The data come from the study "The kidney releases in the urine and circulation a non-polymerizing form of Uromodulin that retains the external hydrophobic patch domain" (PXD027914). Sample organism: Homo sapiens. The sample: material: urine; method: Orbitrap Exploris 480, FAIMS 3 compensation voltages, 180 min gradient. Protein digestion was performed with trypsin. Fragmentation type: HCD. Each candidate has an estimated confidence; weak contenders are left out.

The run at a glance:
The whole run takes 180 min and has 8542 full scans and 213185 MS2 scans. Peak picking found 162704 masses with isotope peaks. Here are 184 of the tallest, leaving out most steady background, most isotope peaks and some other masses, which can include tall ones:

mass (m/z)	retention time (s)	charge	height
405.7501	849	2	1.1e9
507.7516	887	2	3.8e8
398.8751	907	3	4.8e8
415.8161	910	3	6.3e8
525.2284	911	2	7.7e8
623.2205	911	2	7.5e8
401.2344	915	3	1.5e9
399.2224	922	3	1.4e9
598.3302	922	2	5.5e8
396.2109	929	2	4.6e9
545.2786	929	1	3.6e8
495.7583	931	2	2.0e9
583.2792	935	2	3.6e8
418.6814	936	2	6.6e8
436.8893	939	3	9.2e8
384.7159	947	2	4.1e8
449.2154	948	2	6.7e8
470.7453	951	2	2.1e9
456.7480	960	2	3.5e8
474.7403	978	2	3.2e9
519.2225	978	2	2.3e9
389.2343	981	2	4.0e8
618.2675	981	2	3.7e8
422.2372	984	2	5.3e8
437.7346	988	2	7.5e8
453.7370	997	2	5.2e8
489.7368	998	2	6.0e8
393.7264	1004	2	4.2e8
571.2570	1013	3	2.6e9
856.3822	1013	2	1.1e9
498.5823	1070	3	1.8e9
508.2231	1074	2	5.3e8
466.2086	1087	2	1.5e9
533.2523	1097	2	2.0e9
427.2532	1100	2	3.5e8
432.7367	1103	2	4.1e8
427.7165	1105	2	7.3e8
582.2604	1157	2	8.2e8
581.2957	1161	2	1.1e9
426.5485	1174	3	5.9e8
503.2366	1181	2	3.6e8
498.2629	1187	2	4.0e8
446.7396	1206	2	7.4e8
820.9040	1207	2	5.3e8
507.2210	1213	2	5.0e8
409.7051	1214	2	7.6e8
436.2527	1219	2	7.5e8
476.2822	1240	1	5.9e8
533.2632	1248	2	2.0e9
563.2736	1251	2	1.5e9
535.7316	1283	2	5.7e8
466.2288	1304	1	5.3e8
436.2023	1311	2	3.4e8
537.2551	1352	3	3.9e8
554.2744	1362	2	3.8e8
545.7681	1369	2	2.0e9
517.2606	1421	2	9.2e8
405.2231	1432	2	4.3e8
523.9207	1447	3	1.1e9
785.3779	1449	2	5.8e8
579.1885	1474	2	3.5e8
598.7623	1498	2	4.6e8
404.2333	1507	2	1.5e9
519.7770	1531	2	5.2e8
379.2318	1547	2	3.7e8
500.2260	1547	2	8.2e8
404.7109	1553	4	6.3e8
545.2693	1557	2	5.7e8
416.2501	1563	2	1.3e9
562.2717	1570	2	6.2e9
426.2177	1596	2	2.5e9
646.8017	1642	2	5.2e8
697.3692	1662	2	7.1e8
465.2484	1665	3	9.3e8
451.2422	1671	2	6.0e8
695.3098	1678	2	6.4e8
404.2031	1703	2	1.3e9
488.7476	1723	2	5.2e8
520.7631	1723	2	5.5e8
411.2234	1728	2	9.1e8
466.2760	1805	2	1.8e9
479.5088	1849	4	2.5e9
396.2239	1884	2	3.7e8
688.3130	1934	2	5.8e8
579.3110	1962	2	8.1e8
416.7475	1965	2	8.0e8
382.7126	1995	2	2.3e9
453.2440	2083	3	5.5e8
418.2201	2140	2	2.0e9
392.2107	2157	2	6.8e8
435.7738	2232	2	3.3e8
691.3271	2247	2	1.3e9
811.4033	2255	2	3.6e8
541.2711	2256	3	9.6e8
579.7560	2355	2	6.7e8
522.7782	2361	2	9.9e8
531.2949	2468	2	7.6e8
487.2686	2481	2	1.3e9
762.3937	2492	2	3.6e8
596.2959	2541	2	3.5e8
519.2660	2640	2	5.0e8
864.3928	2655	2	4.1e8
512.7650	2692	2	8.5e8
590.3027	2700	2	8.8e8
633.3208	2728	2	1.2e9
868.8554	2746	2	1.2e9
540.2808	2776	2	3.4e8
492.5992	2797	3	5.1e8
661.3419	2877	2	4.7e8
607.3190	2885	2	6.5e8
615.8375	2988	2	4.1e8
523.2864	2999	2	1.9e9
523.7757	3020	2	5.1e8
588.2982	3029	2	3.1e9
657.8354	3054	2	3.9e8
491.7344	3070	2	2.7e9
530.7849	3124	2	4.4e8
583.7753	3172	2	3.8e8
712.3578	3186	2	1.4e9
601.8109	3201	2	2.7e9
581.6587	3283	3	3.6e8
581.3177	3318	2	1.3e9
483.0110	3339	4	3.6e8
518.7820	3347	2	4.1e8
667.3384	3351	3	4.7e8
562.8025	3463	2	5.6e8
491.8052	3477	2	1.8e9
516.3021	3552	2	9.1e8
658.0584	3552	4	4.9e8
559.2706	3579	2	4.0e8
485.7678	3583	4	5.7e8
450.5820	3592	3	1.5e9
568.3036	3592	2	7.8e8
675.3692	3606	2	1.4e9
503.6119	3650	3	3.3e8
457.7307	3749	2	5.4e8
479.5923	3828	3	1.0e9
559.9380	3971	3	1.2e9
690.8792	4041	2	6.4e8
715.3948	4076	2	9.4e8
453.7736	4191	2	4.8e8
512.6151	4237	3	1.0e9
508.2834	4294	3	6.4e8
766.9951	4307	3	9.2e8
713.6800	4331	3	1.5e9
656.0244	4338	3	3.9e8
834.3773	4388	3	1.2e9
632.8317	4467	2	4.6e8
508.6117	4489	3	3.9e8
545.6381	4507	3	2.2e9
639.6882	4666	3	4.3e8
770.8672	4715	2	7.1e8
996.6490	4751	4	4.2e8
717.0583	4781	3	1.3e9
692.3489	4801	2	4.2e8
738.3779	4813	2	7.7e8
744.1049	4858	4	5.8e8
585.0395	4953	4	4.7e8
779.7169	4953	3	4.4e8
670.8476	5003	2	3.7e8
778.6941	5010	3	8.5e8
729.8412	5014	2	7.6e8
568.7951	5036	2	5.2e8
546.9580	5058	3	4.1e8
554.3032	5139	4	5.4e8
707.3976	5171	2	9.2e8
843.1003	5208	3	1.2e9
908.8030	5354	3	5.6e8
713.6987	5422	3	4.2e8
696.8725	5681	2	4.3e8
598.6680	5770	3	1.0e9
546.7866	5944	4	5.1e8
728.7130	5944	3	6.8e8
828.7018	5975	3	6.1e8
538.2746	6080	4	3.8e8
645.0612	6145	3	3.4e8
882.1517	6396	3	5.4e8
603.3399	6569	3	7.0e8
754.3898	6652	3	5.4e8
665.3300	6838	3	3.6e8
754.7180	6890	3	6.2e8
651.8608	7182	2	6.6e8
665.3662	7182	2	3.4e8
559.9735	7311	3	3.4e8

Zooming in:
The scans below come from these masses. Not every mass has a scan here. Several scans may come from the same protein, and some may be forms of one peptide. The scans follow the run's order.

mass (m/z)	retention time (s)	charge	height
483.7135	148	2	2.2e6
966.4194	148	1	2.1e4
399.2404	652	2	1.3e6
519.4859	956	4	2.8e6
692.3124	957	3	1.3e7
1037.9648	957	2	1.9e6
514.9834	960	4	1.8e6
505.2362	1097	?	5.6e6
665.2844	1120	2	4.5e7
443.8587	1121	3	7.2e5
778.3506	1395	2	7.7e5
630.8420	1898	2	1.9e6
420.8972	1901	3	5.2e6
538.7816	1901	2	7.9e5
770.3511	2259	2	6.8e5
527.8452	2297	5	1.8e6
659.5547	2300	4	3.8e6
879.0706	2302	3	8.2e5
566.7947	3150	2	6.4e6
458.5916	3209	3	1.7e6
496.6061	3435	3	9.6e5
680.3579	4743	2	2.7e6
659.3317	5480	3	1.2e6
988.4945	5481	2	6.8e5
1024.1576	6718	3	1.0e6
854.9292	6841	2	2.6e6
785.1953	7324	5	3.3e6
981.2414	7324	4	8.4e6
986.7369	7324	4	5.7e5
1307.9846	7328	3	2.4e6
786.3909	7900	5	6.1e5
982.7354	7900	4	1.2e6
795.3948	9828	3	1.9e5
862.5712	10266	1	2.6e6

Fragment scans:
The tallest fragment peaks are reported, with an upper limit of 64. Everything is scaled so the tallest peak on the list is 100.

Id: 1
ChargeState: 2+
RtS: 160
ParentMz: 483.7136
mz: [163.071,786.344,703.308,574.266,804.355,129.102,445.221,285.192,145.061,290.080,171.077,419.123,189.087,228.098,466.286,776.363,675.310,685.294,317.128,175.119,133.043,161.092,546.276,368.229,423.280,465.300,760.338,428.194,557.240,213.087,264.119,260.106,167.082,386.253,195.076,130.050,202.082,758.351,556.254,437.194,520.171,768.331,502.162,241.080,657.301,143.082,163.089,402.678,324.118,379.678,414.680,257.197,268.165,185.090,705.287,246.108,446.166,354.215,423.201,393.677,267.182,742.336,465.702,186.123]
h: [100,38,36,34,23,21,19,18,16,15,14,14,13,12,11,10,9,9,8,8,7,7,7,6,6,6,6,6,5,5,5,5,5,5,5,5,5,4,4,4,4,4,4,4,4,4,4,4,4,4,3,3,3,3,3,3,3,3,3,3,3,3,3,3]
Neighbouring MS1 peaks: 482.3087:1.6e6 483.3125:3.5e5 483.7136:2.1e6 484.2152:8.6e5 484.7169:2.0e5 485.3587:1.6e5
Annotated peaks: Imm-C(cam) (133.04) | y2-H2O (145.06) | TS-CO internal (161.09) | y2 (163.07) | TS-H2O internal (171.08) | b2 (186.12) | TS internal (189.09) | y3-H2O (246.11) | a3 (257.20) | VC[Carbamidomethyl] internal (260.11) | y3 (264.12) | b3-H2O (267.18) | b3-NH3 (268.17) | b3 (285.19) | C[Carbamidomethyl]E internal (290.08) | GVC[Carbamidomethyl] internal (317.13) | b7-H2O++ (393.68) | b7++ (402.68) | C[Carbamidomethyl]EE internal (419.12) | b4-NH3 (428.19) | b8-H2O++ (437.19) | b4 (445.22) | C[Carbamidomethyl]EET internal (520.17) | b5-H2O (556.25) | b5-NH3 (557.24) | b5 (574.27) | a6 (675.31) | b6-H2O (685.29) | b6 (703.31) | a7 (776.36) | b7-H2O (786.34) | b7 (804.36)
Proposed peptide: KGVC[Carbamidomethyl]EETSG
Estimated probability: 99%

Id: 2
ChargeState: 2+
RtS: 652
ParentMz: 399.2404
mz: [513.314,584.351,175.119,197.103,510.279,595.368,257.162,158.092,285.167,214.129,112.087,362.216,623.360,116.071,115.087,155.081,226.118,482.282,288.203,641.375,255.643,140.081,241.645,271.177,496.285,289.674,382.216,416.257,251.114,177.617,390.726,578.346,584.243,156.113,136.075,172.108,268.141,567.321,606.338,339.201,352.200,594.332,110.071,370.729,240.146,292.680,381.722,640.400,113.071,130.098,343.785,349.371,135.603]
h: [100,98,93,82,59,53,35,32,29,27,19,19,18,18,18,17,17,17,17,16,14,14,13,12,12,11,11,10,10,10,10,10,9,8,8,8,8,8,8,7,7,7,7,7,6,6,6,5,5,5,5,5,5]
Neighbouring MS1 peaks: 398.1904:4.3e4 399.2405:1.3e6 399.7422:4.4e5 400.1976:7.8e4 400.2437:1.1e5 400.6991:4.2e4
Annotated peaks: Imm-R-NH3 (112.09) | y1-NH3 (158.09) | y1 (175.12) | b2-NH3 (197.10) | b2 (214.13) | PQ internal (226.12) | b5++ (255.64) | y4++ (257.16) | b3-NH3 (268.14) | y2-NH3 (271.18) | b3 (285.17) | y2 (288.20) | y5++ (292.68) | PQL internal (339.20) | y6-NH3++ (362.22) | y6++ (370.73) | b4 (382.22) | precursor-NH3++ (390.73) | y3 (416.26) | a5 (482.28) | y4-NH3 (496.29) | b5 (510.28) | y4 (513.31) | y5-NH3 (567.32) | y5 (584.35) | a6 (595.37) | b6-NH3 (606.34) | b6 (623.36)
Proposed peptide: GRAPQLR
Estimated probability: 99%

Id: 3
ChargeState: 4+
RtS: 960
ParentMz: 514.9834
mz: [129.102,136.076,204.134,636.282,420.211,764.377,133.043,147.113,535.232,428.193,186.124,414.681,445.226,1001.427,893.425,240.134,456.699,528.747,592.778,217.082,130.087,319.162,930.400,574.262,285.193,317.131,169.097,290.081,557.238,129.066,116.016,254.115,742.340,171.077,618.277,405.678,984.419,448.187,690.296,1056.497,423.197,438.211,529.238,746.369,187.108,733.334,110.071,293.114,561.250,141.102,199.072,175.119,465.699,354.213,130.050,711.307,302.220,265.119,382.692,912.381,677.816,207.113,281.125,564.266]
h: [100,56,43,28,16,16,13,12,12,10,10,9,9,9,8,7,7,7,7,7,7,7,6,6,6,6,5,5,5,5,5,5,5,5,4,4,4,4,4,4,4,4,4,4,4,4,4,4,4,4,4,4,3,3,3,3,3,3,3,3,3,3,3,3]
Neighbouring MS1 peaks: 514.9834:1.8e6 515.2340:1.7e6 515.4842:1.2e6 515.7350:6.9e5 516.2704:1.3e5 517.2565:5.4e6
Annotated peaks: GA internal (129.07) | y1-H2O (129.10) | y1-NH3 (130.09) | Imm-C(cam) (133.04) | Imm-Y (136.08) | y1 (147.11) | b2-NH3 (169.10) | T[Dehydrated]S internal (171.08) | b2 (186.12) | y2-NH3 (187.11) | TD-H2O internal (199.07) | y2 (204.13) | TD internal (217.08) | YE-CO internal (265.12) | b3 (285.19) | C[Carbamidomethyl]E internal (290.08) | YE internal (293.11) | GVC[Carbamidomethyl] internal (317.13) | y3 (319.16) | y7++ (382.69) | y4 (420.21) | b4-NH3 (428.19) | y8-H2O++ (438.21) | b4 (445.23) | b9-H2O++ (456.70) | b9++ (465.70) | y9++ (528.75) | y5 (535.23) | b5-NH3 (557.24) | y10++ (564.27) | b5 (574.26) | y11++ (592.78) | y6-H2O (618.28) | y6 (636.28) | y13++ (677.82) | y14-H2O++ (733.33) | y14++ (742.34) | y7-H2O (746.37) | y7 (764.38) | y8 (893.43) | b9-H2O (912.38) | b9 (930.40) | b10-NH3 (984.42) | b10 (1001.43) | y9 (1056.50)
Proposed peptide: KGVC[Carbamidomethyl]EET[Dehydrated]SGAYEKTDTDGK
Estimated probability: 45%
Not ruled out: KGVC[Carbamidomethyl]EETS[Dehydrated]GAYEKTDTDGK, probability 35%; KGVC[Carbamidomethyl]EE[Dehydrated]TSGAYEKTDTDGK, probability 5%
Too few site-determining ions to place the modification firmly.

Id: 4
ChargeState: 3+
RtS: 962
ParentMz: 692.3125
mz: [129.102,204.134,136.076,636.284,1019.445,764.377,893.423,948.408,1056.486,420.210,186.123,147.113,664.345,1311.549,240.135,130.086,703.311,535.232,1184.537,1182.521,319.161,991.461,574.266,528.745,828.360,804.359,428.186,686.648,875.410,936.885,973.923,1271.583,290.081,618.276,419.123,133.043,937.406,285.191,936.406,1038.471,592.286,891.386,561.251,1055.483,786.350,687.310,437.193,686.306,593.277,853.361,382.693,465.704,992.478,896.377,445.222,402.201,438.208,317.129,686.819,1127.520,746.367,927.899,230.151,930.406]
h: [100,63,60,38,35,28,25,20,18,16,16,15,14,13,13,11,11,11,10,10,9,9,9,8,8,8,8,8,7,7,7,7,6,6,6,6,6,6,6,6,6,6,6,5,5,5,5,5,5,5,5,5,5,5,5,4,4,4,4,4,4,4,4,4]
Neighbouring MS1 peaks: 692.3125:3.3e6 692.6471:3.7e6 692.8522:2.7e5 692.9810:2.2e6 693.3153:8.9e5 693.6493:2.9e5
Relative to scan 1, this peptide measures about 1108.50 Da heavier. The peaks in common include scan 1's b2, b3, b4, b5, b6 and b7. Shifted by that mass: that scan's y2 to 1271.58 (y12 here).
Annotated peaks: y1-H2O (129.10) | y1-NH3 (130.09) | Imm-C(cam) (133.04) | Imm-Y (136.08) | y1 (147.11) | b2 (186.12) | y2 (204.13) | KT internal (230.15) | b3 (285.19) | C[Carbamidomethyl]E internal (290.08) | GVC[Carbamidomethyl] internal (317.13) | y3 (319.16) | y7++ (382.69) | y4-H2O (402.20) | C[Carbamidomethyl]EE internal (419.12) | y4 (420.21) | b8-H2O++ (437.19) | y8-H2O++ (438.21) | b4 (445.22) | b9-H2O++ (465.70) | y9++ (528.75) | y5 (535.23) | b5 (574.27) | y6-H2O (618.28) | y6 (636.28) | precursor-H2O+++ (686.31) | y13++ (686.82) | b6 (703.31) | y7-H2O (746.37) | y7 (764.38) | b7-H2O (786.35) | b7 (804.36) | b15++ (828.36) | y8-H2O (875.41) | b8 (891.39) | y8 (893.42) | b17-NH3++ (927.90) | b9-H2O (930.41) | b17++ (936.41) | y17-NH3++ (936.89) | b9 (948.41) | y18++ (973.92) | b10 (1019.45) | y9-H2O (1038.47) | y9 (1056.49) | y10 (1127.52) | b11 (1182.52) | y11 (1184.54) | y12 (1271.58) | b12 (1311.55)
Proposed peptide: KGVC[Carbamidomethyl]EETSGAYEKTDTDGK
Estimated probability: 99%

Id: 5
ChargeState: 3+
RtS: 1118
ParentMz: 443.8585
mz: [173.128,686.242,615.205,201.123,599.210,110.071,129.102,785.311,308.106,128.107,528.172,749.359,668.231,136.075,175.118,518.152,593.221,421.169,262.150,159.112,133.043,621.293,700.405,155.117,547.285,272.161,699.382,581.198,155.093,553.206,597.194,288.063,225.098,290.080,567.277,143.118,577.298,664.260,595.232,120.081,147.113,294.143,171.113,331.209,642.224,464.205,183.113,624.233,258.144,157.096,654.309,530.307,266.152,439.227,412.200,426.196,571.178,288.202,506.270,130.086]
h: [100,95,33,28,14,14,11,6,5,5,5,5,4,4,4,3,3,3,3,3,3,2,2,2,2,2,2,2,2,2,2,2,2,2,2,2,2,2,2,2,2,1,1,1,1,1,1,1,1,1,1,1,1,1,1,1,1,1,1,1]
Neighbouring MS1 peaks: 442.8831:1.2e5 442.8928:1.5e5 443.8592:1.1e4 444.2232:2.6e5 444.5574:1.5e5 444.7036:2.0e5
Annotated peaks: a2 (129.10) | y1-NH3 (130.09) | Imm-C(cam) (133.04) | Imm-Y (136.08) | y1 (147.11) | b2 (157.10) | y2-H2O (258.14) | y5 (567.28) | y6 (654.31)
Proposed peptide: GVC[Carbamidomethyl]EETSGAYEK
Estimated probability: 90%

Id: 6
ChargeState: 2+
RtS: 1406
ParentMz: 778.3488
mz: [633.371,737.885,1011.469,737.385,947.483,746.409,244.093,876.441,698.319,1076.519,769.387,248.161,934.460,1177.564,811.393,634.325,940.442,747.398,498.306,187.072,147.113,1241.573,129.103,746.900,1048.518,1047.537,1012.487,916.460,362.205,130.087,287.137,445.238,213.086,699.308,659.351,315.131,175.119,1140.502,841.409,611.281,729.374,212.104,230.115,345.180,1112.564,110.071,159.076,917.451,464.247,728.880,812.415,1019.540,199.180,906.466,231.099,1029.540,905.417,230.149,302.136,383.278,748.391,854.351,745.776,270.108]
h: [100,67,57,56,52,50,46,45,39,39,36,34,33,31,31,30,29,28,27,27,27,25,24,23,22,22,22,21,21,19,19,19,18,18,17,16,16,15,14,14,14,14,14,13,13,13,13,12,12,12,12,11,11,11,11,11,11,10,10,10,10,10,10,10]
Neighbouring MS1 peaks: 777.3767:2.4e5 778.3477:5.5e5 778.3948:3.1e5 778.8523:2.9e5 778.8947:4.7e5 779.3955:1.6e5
Annotated peaks: a2 (159.08) | y1 (175.12) | b2 (187.07) | GAT-H2O internal (212.10) | GAT internal (230.12) | b3 (244.09) | a4 (287.14) | ATE internal (302.14) | b4 (315.13) | y4 (464.25) | y5 (611.28) | y6 (698.32) | y7-CH4SO (747.40) | y7 (811.39) | y8-CH4SO (876.44) | y8 (940.44) | y9-CH4SO (947.48) | y9 (1011.47) | y10-CH4SO (1076.52) | y11-CH4SO (1177.56) | y11 (1241.57)
Proposed peptide: GEGATEAEISM[Oxidation]TSTR
Estimated probability: 99%

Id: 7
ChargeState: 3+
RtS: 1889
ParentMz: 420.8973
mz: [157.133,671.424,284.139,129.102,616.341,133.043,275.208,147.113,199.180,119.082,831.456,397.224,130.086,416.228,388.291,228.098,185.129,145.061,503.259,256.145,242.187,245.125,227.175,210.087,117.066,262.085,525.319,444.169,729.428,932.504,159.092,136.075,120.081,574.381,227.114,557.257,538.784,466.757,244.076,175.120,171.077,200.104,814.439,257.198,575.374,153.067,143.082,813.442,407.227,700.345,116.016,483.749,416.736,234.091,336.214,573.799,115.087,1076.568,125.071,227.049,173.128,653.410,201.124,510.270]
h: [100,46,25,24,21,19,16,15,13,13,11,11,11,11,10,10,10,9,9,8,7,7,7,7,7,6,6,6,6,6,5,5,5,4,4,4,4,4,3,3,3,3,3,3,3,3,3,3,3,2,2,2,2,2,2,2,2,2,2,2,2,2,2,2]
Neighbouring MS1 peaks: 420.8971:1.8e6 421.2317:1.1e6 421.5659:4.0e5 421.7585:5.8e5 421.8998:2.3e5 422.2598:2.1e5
Annotated peaks: GS-CO internal (117.07) | y1-H2O (129.10) | y1-NH3 (130.09) | Imm-C(cam) (133.04) | GS internal (145.06) | y1 (147.11) | a2 (157.13) | Imm-W (159.09) | b2 (185.13) | TC[Carbamidomethyl]-CO internal (234.09) | LK internal (242.19) | TC[Carbamidomethyl]-H2O internal (244.08) | PW-CO internal (256.15) | y2-H2O (257.20) | TC[Carbamidomethyl] internal (262.09) | y2 (275.21) | PW internal (284.14) | y5++ (336.21) | y3 (388.29) | PWL internal (397.22) | y6++ (416.23) | C[Carbamidomethyl]PW internal (444.17) | y7++ (466.76) | y8++ (510.27) | PWLK internal (525.32) | y9++ (538.78) | C[Carbamidomethyl]PWL internal (557.26) | y4 (574.38) | y5 (671.42) | y6-NH3 (814.44) | y6 (831.46) | y7 (932.50) | y9 (1076.57)
Proposed peptide: AIGSTC[Carbamidomethyl]PWLKK
Estimated probability: 99%

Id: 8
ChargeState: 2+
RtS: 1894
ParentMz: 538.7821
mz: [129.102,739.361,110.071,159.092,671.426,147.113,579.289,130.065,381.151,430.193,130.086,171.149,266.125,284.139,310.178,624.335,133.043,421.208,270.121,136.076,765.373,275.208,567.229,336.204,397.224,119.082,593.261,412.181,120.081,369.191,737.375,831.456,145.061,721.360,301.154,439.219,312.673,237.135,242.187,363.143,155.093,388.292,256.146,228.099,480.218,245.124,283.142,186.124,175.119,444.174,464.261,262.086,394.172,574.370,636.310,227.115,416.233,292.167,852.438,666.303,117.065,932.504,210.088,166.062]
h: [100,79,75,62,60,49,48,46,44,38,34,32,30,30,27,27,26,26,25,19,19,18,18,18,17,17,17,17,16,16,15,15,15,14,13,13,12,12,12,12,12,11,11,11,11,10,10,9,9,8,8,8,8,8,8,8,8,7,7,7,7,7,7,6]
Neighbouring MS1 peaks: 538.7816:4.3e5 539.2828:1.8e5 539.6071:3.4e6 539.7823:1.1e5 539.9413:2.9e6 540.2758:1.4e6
Compared with scan 7, this peptide measures about 184.12 Da lighter. The two peak together, so the shorter may have broken off the longer in the ion source. The peaks in common include scan 7's y1, y2, y3, y4, y5, y6, y6++ and y7.
Annotated peaks: a2 (117.07) | y1-H2O (129.10) | y1-NH3 (130.09) | Imm-C(cam) (133.04) | b2 (145.06) | y1 (147.11) | Imm-W (159.09) | b3-H2O (228.10) | y2 (275.21) | y3 (388.29) | PWL internal (397.22) | y6++ (416.23) | C[Carbamidomethyl]PW internal (444.17) | y4 (574.37) | y5 (671.43) | y6 (831.46) | y7 (932.50)
Proposed peptide: GSTC[Carbamidomethyl]PWLKK
Estimated probability: 99%

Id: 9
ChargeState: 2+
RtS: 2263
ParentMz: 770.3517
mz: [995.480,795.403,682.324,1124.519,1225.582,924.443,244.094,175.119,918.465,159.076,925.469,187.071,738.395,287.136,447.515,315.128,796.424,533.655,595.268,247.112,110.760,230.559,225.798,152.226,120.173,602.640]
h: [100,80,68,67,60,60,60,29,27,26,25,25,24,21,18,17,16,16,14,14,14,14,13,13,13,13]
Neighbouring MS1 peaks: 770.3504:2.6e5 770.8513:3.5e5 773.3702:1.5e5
Against scan 6, the neutral mass is about 15.99 Da lighter. Shared peaks include scan 6's b2, b3, b4 and y1. Moved by the same mass: scan 6's y6 to 682.32, y7 to 795.40, y8 to 924.44, y9 to 995.48, y11 to 1225.58.
Annotated peaks: a2 (159.08) | y1 (175.12) | b2 (187.07) | b3 (244.09) | a4 (287.14) | b4 (315.13) | y6 (682.32) | y7 (795.40) | y8 (924.44) | y9 (995.48) | y10 (1124.52) | y11 (1225.58)
Proposed peptide: GEGATEAEISMTSTR
Estimated probability: 99%

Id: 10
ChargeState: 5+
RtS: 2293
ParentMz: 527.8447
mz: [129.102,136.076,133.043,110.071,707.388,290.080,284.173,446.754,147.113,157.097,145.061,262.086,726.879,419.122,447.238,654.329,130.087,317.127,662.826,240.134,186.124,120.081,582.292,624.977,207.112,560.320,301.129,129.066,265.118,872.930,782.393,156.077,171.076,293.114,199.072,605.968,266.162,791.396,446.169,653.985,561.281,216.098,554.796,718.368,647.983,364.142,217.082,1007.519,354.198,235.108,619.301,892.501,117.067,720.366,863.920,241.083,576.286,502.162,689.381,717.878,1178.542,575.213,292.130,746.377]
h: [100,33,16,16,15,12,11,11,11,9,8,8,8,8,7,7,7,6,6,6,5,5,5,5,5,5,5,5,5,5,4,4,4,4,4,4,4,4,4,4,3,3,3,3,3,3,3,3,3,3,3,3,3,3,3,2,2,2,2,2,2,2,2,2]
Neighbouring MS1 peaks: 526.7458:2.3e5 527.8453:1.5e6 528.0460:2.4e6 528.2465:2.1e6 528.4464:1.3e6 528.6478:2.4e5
Annotated peaks: Imm-H (110.07) | SG-CO internal (117.07) | Imm-F (120.08) | GA internal (129.07) | a2 (129.10) | y1-NH3 (130.09) | Imm-C(cam) (133.04) | Imm-Y (136.08) | SG internal (145.06) | y1 (147.11) | b2 (157.10) | GK internal (186.12) | TD-H2O internal (199.07) | AY-CO internal (207.11) | SGA internal (216.10) | TD internal (217.08) | AY internal (235.11) | C[Carbamidomethyl]E-CO internal (262.09) | YE-CO internal (265.12) | y2-H2O (266.16) | y2 (284.17) | C[Carbamidomethyl]E internal (290.08) | GAY internal (292.13) | YE internal (293.11) | YH internal (301.13) | b3 (317.13) | y5++ (354.20) | C[Carbamidomethyl]EE internal (419.12) | b4 (446.17) | y7++ (446.75) | y3 (447.24) | y9++ (554.80) | y4 (560.32) | FLYH internal (561.28) | b5 (575.21) | y14+++ (582.29) | y15+++ (605.97) | y16+++ (624.98) | y17+++ (653.99) | y11++ (662.83) | y5 (707.39) | y12-H2O++ (717.88) | y12-NH3++ (718.37) | y12++ (726.88) | y13-H2O++ (782.39) | y13++ (791.40) | y14-H2O++ (863.92) | y14++ (872.93) | y7 (892.50) | y8 (1007.52)
Proposed peptide: GVC[Carbamidomethyl]EETSGAYEKTDTDGKFLYHK
Estimated probability: 99%

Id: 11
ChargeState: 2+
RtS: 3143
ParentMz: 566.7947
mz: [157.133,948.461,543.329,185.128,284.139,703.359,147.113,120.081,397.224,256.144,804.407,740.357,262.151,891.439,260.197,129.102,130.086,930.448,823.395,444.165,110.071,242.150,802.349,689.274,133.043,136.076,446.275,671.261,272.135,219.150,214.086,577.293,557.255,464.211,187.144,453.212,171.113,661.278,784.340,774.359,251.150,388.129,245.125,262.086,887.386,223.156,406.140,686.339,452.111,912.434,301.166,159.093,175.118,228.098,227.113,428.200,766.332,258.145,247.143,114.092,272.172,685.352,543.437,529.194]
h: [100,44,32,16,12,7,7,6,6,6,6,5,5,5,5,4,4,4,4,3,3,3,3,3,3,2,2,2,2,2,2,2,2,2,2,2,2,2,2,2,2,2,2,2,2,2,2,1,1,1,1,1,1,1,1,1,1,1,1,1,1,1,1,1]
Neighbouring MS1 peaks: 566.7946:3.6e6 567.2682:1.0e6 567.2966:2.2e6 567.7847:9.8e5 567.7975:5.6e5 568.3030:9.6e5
Against scan 7, this peptide measures about 128.10 Da lighter. The peaks in common include scan 7's b2 and y1. Moved by the same mass: that scan's y3 to 260.20 (y2 here), y4 to 446.28 (y3 here), y5 to 543.33 (y4 here), y6 to 703.36 (y5 here), y7 to 804.41 (y6 here).
Annotated peaks: y1-H2O (129.10) | y1-NH3 (130.09) | Imm-C(cam) (133.04) | y1 (147.11) | a2 (157.13) | Imm-W (159.09) | IG internal (171.11) | b2 (185.13) | b3 (242.15) | PW-CO internal (256.14) | IGS internal (258.15) | y2 (260.20) | TC[Carbamidomethyl] internal (262.09) | PW internal (284.14) | PWL internal (397.22) | GSTC[Carbamidomethyl] internal (406.14) | y3 (446.28) | y4 (543.33) | C[Carbamidomethyl]PWL internal (557.26) | y5-NH3 (686.34) | y5 (703.36) | y6 (804.41) | y7 (891.44) | y8-H2O (930.45) | y8 (948.46)
Proposed peptide: AIGSTC[Carbamidomethyl]PWLK
Estimated probability: 99%

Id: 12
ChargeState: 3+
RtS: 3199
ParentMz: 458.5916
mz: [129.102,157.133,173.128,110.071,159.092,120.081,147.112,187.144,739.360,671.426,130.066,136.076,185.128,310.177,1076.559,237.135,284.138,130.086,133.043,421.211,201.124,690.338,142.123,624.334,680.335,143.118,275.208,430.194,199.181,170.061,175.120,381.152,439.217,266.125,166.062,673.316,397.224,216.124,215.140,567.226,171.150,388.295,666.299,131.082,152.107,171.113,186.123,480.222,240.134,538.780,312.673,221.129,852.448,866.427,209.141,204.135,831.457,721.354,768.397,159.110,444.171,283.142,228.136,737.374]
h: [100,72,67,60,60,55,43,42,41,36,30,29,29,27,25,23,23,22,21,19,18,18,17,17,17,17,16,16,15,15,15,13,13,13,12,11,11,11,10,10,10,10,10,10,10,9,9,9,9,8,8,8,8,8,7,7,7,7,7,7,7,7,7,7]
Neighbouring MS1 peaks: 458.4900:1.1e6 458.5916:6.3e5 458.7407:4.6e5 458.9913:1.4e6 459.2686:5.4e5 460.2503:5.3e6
Relative to scan 7, the neutral mass is about 113.08 Da heavier. Recurring here: that scan's y1, y2, y3, y5, y6, y9 and y9++.
Annotated peaks: y1-H2O (129.10) | y1-NH3 (130.09) | Imm-C(cam) (133.04) | y1 (147.11) | a2 (157.13) | Imm-W (159.09) | b2 (185.13) | y2 (275.21) | y3 (388.30) | PWL internal (397.22) | C[Carbamidomethyl]PW internal (444.17) | y9++ (538.78) | y5 (671.43) | y6 (831.46) | y9 (1076.56)
Proposed peptide: LAIGSTC[Carbamidomethyl]PWLKK
Estimated probability: 99%

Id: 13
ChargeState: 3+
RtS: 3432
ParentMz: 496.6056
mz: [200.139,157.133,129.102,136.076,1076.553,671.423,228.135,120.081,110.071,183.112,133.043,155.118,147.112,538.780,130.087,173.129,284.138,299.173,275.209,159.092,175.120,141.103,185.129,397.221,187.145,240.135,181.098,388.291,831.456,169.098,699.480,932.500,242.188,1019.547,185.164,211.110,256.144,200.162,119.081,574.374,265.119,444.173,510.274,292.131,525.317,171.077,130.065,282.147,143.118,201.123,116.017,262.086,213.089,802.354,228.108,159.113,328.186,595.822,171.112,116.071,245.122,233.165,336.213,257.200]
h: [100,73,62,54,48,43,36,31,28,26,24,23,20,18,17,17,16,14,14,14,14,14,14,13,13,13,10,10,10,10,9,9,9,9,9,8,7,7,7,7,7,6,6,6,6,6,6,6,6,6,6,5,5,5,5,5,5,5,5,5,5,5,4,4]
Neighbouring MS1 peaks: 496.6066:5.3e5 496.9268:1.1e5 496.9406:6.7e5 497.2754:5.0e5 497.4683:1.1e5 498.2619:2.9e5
Against scan 12, the neutral mass is about 114.04 Da heavier. Shared peaks include scan 12's y1, y2, y3, y5, y6, y9 and y9++. Shifted by that mass: that scan's b2 to 299.17 (b3 here).
Annotated peaks: y1-H2O (129.10) | y1-NH3 (130.09) | Imm-C(cam) (133.04) | y1 (147.11) | Imm-W (159.09) | a2 (200.14) | b2-NH3 (211.11) | b2 (228.14) | y2-H2O (257.20) | y2 (275.21) | b3-NH3 (282.15) | b3 (299.17) | y5++ (336.21) | y3 (388.29) | y10+++ (397.22) | C[Carbamidomethyl]PW internal (444.17) | y8++ (510.27) | PWLK internal (525.32) | y9++ (538.78) | y4 (574.37) | y5 (671.42) | y6 (831.46) | y7 (932.50) | y8 (1019.55) | y9 (1076.55)
Proposed peptide: NLAIGSTC[Carbamidomethyl]PWLKK
Estimated probability: 99%

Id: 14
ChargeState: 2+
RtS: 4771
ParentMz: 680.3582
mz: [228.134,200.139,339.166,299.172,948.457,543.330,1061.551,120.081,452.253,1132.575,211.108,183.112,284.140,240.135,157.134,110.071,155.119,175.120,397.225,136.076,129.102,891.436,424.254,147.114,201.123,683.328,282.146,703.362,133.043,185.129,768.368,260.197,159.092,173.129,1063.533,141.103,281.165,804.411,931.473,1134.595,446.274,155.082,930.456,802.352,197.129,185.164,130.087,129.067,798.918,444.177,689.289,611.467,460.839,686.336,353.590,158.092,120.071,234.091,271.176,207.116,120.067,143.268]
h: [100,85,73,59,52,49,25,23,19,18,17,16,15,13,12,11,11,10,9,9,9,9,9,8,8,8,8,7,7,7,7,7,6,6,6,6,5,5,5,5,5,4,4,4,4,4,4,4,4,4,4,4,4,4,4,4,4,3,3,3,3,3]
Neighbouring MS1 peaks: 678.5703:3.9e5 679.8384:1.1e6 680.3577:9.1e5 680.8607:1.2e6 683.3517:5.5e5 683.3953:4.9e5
Compared with scan 13, the neutral mass is about 128.09 Da lighter. Recurring here: that scan's b2, b3 and y1. Moved by the same mass: that scan's y3 to 260.20 (y2 here), y4 to 446.27 (y3 here), y5 to 543.33 (y4 here), y6 to 703.36 (y5 here), y7 to 804.41 (y6 here).
Annotated peaks: y1-H2O (129.10) | y1-NH3 (130.09) | Imm-C(cam) (133.04) | y1 (147.11) | LA-CO internal (157.13) | Imm-W (159.09) | LA internal (185.13) | a2 (200.14) | b2-NH3 (211.11) | b2 (228.13) | y2 (260.20) | a3 (271.18) | b3-H2O (281.17) | b3-NH3 (282.15) | PW internal (284.14) | b3 (299.17) | PWL internal (397.23) | y3 (446.27) | b5-NH3 (452.25) | y4 (543.33) | y5-NH3 (686.34) | y5 (703.36) | y6 (804.41) | y7 (891.44) | y8-H2O (930.46) | y8 (948.46) | y9 (1061.55) | y10 (1132.58)
Proposed peptide: NLAIGSTC[Carbamidomethyl]PWLK
Estimated probability: 99%

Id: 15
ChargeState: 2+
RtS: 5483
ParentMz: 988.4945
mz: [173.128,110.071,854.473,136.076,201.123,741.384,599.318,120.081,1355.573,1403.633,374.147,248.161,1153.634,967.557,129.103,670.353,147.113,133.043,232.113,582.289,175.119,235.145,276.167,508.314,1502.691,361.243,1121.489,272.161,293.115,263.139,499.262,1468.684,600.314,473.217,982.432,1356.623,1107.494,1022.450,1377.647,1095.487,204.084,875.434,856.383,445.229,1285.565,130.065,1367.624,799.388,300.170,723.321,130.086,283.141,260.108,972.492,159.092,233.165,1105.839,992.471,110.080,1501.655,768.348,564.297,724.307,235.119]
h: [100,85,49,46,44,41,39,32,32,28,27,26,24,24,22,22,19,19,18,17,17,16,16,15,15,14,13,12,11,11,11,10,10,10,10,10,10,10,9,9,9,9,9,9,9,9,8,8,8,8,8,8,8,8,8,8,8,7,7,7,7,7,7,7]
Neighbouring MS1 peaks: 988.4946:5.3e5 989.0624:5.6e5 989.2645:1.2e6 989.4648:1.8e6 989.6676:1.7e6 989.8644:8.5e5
Annotated peaks: Imm-H (110.07) | Imm-F (120.08) | y1-H2O (129.10) | y1-NH3 (130.09) | Imm-Y (136.08) | y1 (147.11) | a2 (235.15) | y2 (248.16) | b2 (263.14) | y3 (361.24) | b4 (499.26) | y4 (508.31) | b5 (600.31) | y13-NH3++ (799.39) | b9 (1121.49) | b11 (1355.57) | b12 (1468.68)
Proposed peptide: YVVHTNYDEYAIFLTK
Estimated probability: 99%

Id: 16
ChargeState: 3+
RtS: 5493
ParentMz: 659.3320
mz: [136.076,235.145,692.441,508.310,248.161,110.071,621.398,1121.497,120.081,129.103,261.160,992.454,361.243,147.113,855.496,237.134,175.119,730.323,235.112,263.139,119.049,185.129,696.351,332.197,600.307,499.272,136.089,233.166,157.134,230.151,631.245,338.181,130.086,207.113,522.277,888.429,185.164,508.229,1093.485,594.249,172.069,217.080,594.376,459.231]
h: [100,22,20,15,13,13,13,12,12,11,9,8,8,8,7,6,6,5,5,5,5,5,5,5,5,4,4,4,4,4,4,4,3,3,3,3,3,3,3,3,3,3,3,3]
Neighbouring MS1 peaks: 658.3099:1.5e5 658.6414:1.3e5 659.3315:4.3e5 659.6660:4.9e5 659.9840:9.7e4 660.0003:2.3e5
The same neutral mass as scan 15, at another charge and at about the same time. Recurring here: that scan's b2, b4, b5, b9, y1, y2, y3 and y4.
Annotated peaks: Imm-H (110.07) | Imm-F (120.08) | y1-H2O (129.10) | y1-NH3 (130.09) | Imm-Y (136.08) | y1 (147.11) | AI-CO internal (157.13) | AI internal (185.13) | y2-H2O (230.15) | IF-CO internal (233.17) | a2 (235.15) | VH internal (237.13) | y2 (248.16) | IF internal (261.16) | b2 (263.14) | AIF internal (332.20) | VHT internal (338.18) | y3 (361.24) | b4 (499.27) | y4 (508.31) | b5 (600.31) | y5 (621.40) | y6 (692.44) | b6-H2O (696.35) | y7 (855.50) | b8 (992.45) | b9 (1121.50)
Proposed peptide: YVVHTNYDEYAIFLTK
Estimated probability: 99%

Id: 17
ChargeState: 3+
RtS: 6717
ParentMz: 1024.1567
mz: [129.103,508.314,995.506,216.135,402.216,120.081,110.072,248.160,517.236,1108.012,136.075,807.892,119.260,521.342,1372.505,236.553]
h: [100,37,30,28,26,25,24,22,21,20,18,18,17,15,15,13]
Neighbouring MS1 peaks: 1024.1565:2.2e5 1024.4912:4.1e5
Annotated peaks: Imm-H (110.07) | Imm-F (120.08) | y1-H2O (129.10) | Imm-Y (136.08) | b2 (216.14) | y2 (248.16) | b3 (402.22) | y4 (508.31) | b4 (517.24) | y13++ (807.89)
Proposed peptide: SKWN[Deamidated]ITM[Oxidation]ESYVVHTNYDEYAIFLTK selected as M+1
Estimated probability: 80%

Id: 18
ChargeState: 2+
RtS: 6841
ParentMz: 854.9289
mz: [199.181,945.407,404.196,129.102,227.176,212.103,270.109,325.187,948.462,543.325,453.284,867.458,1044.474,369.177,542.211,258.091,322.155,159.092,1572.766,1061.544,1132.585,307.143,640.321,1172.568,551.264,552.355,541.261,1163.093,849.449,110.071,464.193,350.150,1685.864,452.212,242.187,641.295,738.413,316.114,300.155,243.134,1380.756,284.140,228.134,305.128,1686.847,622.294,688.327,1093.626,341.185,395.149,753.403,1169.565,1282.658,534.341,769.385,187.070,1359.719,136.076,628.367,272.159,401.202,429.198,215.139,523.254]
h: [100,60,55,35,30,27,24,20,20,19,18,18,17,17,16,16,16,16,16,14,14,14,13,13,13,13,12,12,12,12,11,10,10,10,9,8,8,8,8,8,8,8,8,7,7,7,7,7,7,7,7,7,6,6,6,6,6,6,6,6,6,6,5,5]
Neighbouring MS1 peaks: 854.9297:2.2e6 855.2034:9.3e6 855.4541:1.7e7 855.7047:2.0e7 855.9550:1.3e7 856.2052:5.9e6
Against scan 14, the neutral mass is about 349.14 Da heavier. Recurring here: that scan's y4, y8, y9 and y10.
Annotated peaks: y1-H2O (129.10) | Imm-Y (136.08) | Imm-W (159.09) | y2-H2O (242.19) | a2 (322.16) | b2 (350.15) | b3 (464.19) | y4 (543.33) | y8 (948.46) | y9 (1061.54) | y10 (1132.59) | y12 (1359.72)
Proposed peptide: WYNLAIGSTC[Carbamidomethyl]PWLK
Estimated probability: 90%

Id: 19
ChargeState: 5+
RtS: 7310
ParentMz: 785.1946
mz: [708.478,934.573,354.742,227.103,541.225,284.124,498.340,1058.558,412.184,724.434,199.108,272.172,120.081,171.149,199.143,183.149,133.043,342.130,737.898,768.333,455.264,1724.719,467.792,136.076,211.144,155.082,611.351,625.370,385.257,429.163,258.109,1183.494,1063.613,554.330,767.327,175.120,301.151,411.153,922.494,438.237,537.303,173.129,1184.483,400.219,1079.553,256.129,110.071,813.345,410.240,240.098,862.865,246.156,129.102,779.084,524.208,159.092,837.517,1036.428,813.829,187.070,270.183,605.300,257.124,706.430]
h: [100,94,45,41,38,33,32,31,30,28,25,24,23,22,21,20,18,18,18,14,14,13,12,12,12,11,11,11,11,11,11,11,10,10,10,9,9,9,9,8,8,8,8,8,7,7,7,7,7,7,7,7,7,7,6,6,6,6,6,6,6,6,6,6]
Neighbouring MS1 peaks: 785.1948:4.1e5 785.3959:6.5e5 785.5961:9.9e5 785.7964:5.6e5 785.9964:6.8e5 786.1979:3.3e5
Annotated peaks: Imm-F (120.08) | Imm-C(cam) (133.04) | PG internal (155.08) | a2 (171.15) | y1 (175.12) | IP-CO internal (183.15) | AD internal (187.07) | PE-CO internal (199.11) | b2 (199.14) | IP internal (211.14) | PE internal (227.10) | EQ-H2O internal (240.10) | AQG internal (257.12) | EQ internal (258.11) | b3 (270.18) | y2 (272.17) | PGE internal (284.12) | PED internal (342.13) | y6++ (354.74) | y3 (385.26) | PGEQ internal (412.18) | PEDS internal (429.16) | b5-NH3 (438.24) | b5 (455.26) | y8++ (467.79) | y4 (498.34) | b6-NH3 (537.30) | PGEQE internal (541.23) | b6 (554.33) | b7 (611.35) | b8-H2O (706.43) | y6 (708.48) | b8 (724.43) | y13++ (737.90) | y7 (837.52) | y8 (934.57) | y9 (1063.61)
Proposed peptide: VVAQGVGIPEDSIFTM[Oxidation]ADRGEC[Carbamidomethyl]VPGEQEPEPILIPR
Estimated probability: 90%

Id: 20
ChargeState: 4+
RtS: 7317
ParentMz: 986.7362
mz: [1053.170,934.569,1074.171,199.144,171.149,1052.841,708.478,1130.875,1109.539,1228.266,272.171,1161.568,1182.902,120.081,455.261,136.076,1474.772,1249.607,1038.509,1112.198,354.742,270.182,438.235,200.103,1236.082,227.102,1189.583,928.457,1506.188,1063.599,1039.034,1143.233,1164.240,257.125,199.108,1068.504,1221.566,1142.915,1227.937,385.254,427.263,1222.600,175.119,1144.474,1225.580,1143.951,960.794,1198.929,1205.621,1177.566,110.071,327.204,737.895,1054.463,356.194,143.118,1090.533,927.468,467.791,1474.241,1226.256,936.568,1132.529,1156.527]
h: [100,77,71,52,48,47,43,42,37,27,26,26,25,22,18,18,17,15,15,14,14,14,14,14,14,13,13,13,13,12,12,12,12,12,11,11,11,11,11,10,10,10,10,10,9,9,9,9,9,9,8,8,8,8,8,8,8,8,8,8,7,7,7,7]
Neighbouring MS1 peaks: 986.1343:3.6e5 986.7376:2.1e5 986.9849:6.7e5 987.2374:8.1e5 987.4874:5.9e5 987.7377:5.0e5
Annotated peaks: Imm-F (120.08) | a2 (171.15) | y1 (175.12) | EP-CO internal (199.11) | b2 (199.14) | AQ internal (200.10) | EP internal (227.10) | AQG internal (257.13) | b3 (270.18) | y2 (272.17) | GVGI internal (327.20) | y6++ (354.74) | VAQG internal (356.19) | y3 (385.25) | a5 (427.26) | b5-NH3 (438.24) | b5 (455.26) | y8++ (467.79) | y6 (708.48) | y13++ (737.90) | y8 (934.57) | y9 (1063.60) | y28+++ (1074.17) | y30+++ (1130.88) | y32+++ (1182.90) | y33+++ (1225.58) | y13 (1474.77)
Proposed peptide: VVAQGVGIPEDSIFTM[Oxidation]ADRGEC[Carbamidomethyl]VPGEQEPEPILIPR and a sodium ion in place of a proton (+21.982 Da), position not fixed by the fragments
Estimated probability: 35%

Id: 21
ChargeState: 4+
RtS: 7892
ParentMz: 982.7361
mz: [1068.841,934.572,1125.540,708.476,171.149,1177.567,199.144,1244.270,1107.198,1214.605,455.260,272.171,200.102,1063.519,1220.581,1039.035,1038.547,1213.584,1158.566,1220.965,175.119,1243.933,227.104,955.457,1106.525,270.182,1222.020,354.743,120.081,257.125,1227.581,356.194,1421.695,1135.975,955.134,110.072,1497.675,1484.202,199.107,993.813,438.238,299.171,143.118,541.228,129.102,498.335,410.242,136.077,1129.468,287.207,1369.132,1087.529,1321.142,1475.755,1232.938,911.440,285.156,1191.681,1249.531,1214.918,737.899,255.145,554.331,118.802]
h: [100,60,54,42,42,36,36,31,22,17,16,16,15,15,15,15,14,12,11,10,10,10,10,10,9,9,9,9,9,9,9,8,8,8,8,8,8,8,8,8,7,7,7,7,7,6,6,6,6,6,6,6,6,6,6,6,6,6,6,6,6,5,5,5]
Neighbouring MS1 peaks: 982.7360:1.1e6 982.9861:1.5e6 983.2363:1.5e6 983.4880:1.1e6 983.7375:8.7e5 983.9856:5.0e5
Annotated peaks: Imm-F (120.08) | a2 (171.15) | y1 (175.12) | EP-CO internal (199.11) | b2 (199.14) | AQ internal (200.10) | EP internal (227.10) | y2-NH3 (255.15) | AQG internal (257.13) | b3 (270.18) | y2 (272.17) | QGV internal (285.16) | VAQ internal (299.17) | y6++ (354.74) | VAQG internal (356.19) | b5-NH3 (438.24) | b5 (455.26) | y4 (498.34) | PGEQE internal (541.23) | b6 (554.33) | y6 (708.48) | y13++ (737.90) | y8 (934.57) | y18++ (1038.55) | y28+++ (1068.84) | b11 (1087.53) | y29+++ (1106.53) | y30+++ (1125.54) | y31+++ (1158.57) | y32+++ (1177.57) | y10 (1191.68) | b23++ (1227.58) | y34+++ (1243.93) | y34+++ isotope (1244.27) | y23++ (1321.14) | b26++ (1369.13) | b28++ (1497.68)
Proposed peptide: VVAQGVGIPEDSIFTMADRGEC[Carbamidomethyl]VPGEQEPEPILIPR with a sodium ion in place of a proton (+21.982 Da); the site is not settled
Estimated probability: 40%

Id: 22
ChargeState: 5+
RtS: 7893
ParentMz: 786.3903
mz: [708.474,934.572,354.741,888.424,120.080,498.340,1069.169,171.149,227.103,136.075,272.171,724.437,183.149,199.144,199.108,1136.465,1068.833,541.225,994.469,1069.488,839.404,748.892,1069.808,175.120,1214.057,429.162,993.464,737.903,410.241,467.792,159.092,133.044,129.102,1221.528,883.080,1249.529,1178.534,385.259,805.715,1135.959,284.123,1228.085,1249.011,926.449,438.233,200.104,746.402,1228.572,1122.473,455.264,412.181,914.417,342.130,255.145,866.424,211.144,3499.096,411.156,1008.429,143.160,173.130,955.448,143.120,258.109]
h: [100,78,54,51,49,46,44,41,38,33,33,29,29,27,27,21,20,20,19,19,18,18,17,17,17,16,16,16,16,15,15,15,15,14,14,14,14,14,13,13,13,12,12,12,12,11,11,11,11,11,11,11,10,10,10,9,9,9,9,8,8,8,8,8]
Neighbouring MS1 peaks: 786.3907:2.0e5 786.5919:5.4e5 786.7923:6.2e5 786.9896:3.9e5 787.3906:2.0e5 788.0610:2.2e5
Annotated peaks: Imm-F (120.08) | Imm-C(cam) (133.04) | a2 (171.15) | y1 (175.12) | IP-CO internal (183.15) | PE-CO internal (199.11) | b2 (199.14) | AQ internal (200.10) | IP internal (211.14) | PE internal (227.10) | y2-NH3 (255.15) | QE internal (258.11) | y2 (272.17) | PED internal (342.13) | y6++ (354.74) | y3 (385.26) | PEDS internal (429.16) | b5-NH3 (438.23) | b5 (455.26) | y8++ (467.79) | y4 (498.34) | y6 (708.47) | b8 (724.44) | y13++ (748.89) | y21+++ (805.72) | y22+++ (839.40) | y23+++ (888.42) | y8 (934.57) | y26+++ (993.46) | y28+++ (1068.83) | y28+++ isotope (1069.17)
Proposed peptide: VVAQGVGIPEDSIFTMADRGEC[Carbamidomethyl]VPGEQEPEPILIPR with a sodium ion in place of a proton (+21.982 Da); the site is not settled
Estimated probability: 40%

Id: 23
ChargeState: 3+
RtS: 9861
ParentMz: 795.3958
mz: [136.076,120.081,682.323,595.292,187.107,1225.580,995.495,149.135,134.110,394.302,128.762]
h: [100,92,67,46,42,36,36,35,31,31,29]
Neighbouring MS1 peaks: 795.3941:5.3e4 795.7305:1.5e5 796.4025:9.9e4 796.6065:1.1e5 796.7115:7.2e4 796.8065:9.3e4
Compared with scan 9, this peptide measures about 844.48 Da heavier. Recurring here: scan 9's y6, y9 and y11.
Annotated peaks: y5 (595.29) | y6 (682.32) | y9 (995.50) | y11 (1225.58)
Proposed peptide: MTVSTLVLGEGATEAEISMTSTR
Estimated probability: 60%

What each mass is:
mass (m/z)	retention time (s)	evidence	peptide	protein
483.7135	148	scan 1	KGVC[Carbamidomethyl]EETSG	AMBP
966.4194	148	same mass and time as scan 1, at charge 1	KGVC[Carbamidomethyl]EETSG	AMBP
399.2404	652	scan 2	GRAPQLR	AMBP
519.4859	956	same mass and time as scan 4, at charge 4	KGVC[Carbamidomethyl]EETSGAYEKTDTDGK	AMBP
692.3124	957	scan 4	KGVC[Carbamidomethyl]EETSGAYEKTDTDGK	AMBP
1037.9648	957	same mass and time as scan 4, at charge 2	KGVC[Carbamidomethyl]EETSGAYEKTDTDGK	AMBP
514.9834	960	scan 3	KGVC[Carbamidomethyl]EET[Dehydrated]SGAYEKTDTDGK (site uncertain)	AMBP
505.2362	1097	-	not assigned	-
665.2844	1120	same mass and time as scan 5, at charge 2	GVC[Carbamidomethyl]EETSGAYEK	AMBP
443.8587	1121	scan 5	GVC[Carbamidomethyl]EETSGAYEK	AMBP
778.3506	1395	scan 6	GEGATEAEISM[Oxidation]TSTR	AMBP
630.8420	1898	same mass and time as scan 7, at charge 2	AIGSTC[Carbamidomethyl]PWLKK	AMBP
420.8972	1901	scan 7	AIGSTC[Carbamidomethyl]PWLKK	AMBP
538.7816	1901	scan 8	GSTC[Carbamidomethyl]PWLKK	AMBP
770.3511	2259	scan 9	GEGATEAEISMTSTR	AMBP
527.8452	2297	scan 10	GVC[Carbamidomethyl]EETSGAYEKTDTDGKFLYHK	AMBP
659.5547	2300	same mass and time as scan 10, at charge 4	GVC[Carbamidomethyl]EETSGAYEKTDTDGKFLYHK	AMBP
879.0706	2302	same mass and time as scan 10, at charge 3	GVC[Carbamidomethyl]EETSGAYEKTDTDGKFLYHK	AMBP
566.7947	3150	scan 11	AIGSTC[Carbamidomethyl]PWLK	AMBP
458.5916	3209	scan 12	LAIGSTC[Carbamidomethyl]PWLKK	AMBP
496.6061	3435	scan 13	NLAIGSTC[Carbamidomethyl]PWLKK	AMBP
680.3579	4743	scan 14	NLAIGSTC[Carbamidomethyl]PWLK	AMBP
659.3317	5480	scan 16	YVVHTNYDEYAIFLTK	AMBP
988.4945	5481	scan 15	YVVHTNYDEYAIFLTK	AMBP
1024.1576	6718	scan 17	SKWN[Deamidated]ITM[Oxidation]ESYVVHTNYDEYAIFLTK selected as M+1 (uncertain)	AMBP, if the peptide is right
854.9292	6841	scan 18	WYNLAIGSTC[Carbamidomethyl]PWLK	AMBP
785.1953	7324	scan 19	VVAQGVGIPEDSIFTM[Oxidation]ADRGEC[Carbamidomethyl]VPGEQEPEPILIPR	AMBP
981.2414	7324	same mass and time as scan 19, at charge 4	VVAQGVGIPEDSIFTM[Oxidation]ADRGEC[Carbamidomethyl]VPGEQEPEPILIPR	AMBP
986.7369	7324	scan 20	VVAQGVGIPEDSIFTM[Oxidation]ADRGEC[Carbamidomethyl]VPGEQEPEPILIPR + a sodium ion in place of a proton (+21.982 Da) (site open) (only a guess)	AMBP, if the peptide is right
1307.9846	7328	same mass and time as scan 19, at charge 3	VVAQGVGIPEDSIFTM[Oxidation]ADRGEC[Carbamidomethyl]VPGEQEPEPILIPR	AMBP
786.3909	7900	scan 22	VVAQGVGIPEDSIFTMADRGEC[Carbamidomethyl]VPGEQEPEPILIPR, carrying a sodium ion in place of a proton (+21.982 Da) at an undetermined site (only a guess)	AMBP, if the peptide is right
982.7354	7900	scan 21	VVAQGVGIPEDSIFTMADRGEC[Carbamidomethyl]VPGEQEPEPILIPR and a sodium ion in place of a proton (+21.982 Da), position not fixed by the fragments (only a guess)	AMBP, if the peptide is right
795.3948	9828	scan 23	MTVSTLVLGEGATEAEISMTSTR (uncertain)	AMBP, if the peptide is right
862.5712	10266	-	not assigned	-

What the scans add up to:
- Scans 1, 2, 3, 4, 5, 6, 7, 8, 9, 10, 11, 12, 13, 14, 15, 16, 18 and 19: 15 peptides of Protein AMBP (AMBP, P02760). These scans cover residues 44-58, 71-85, 88-111, 121-136, 152-158 and 167-202 of its 352 residues. Scans 17, 20, 21, 22 and 23 may belong here too.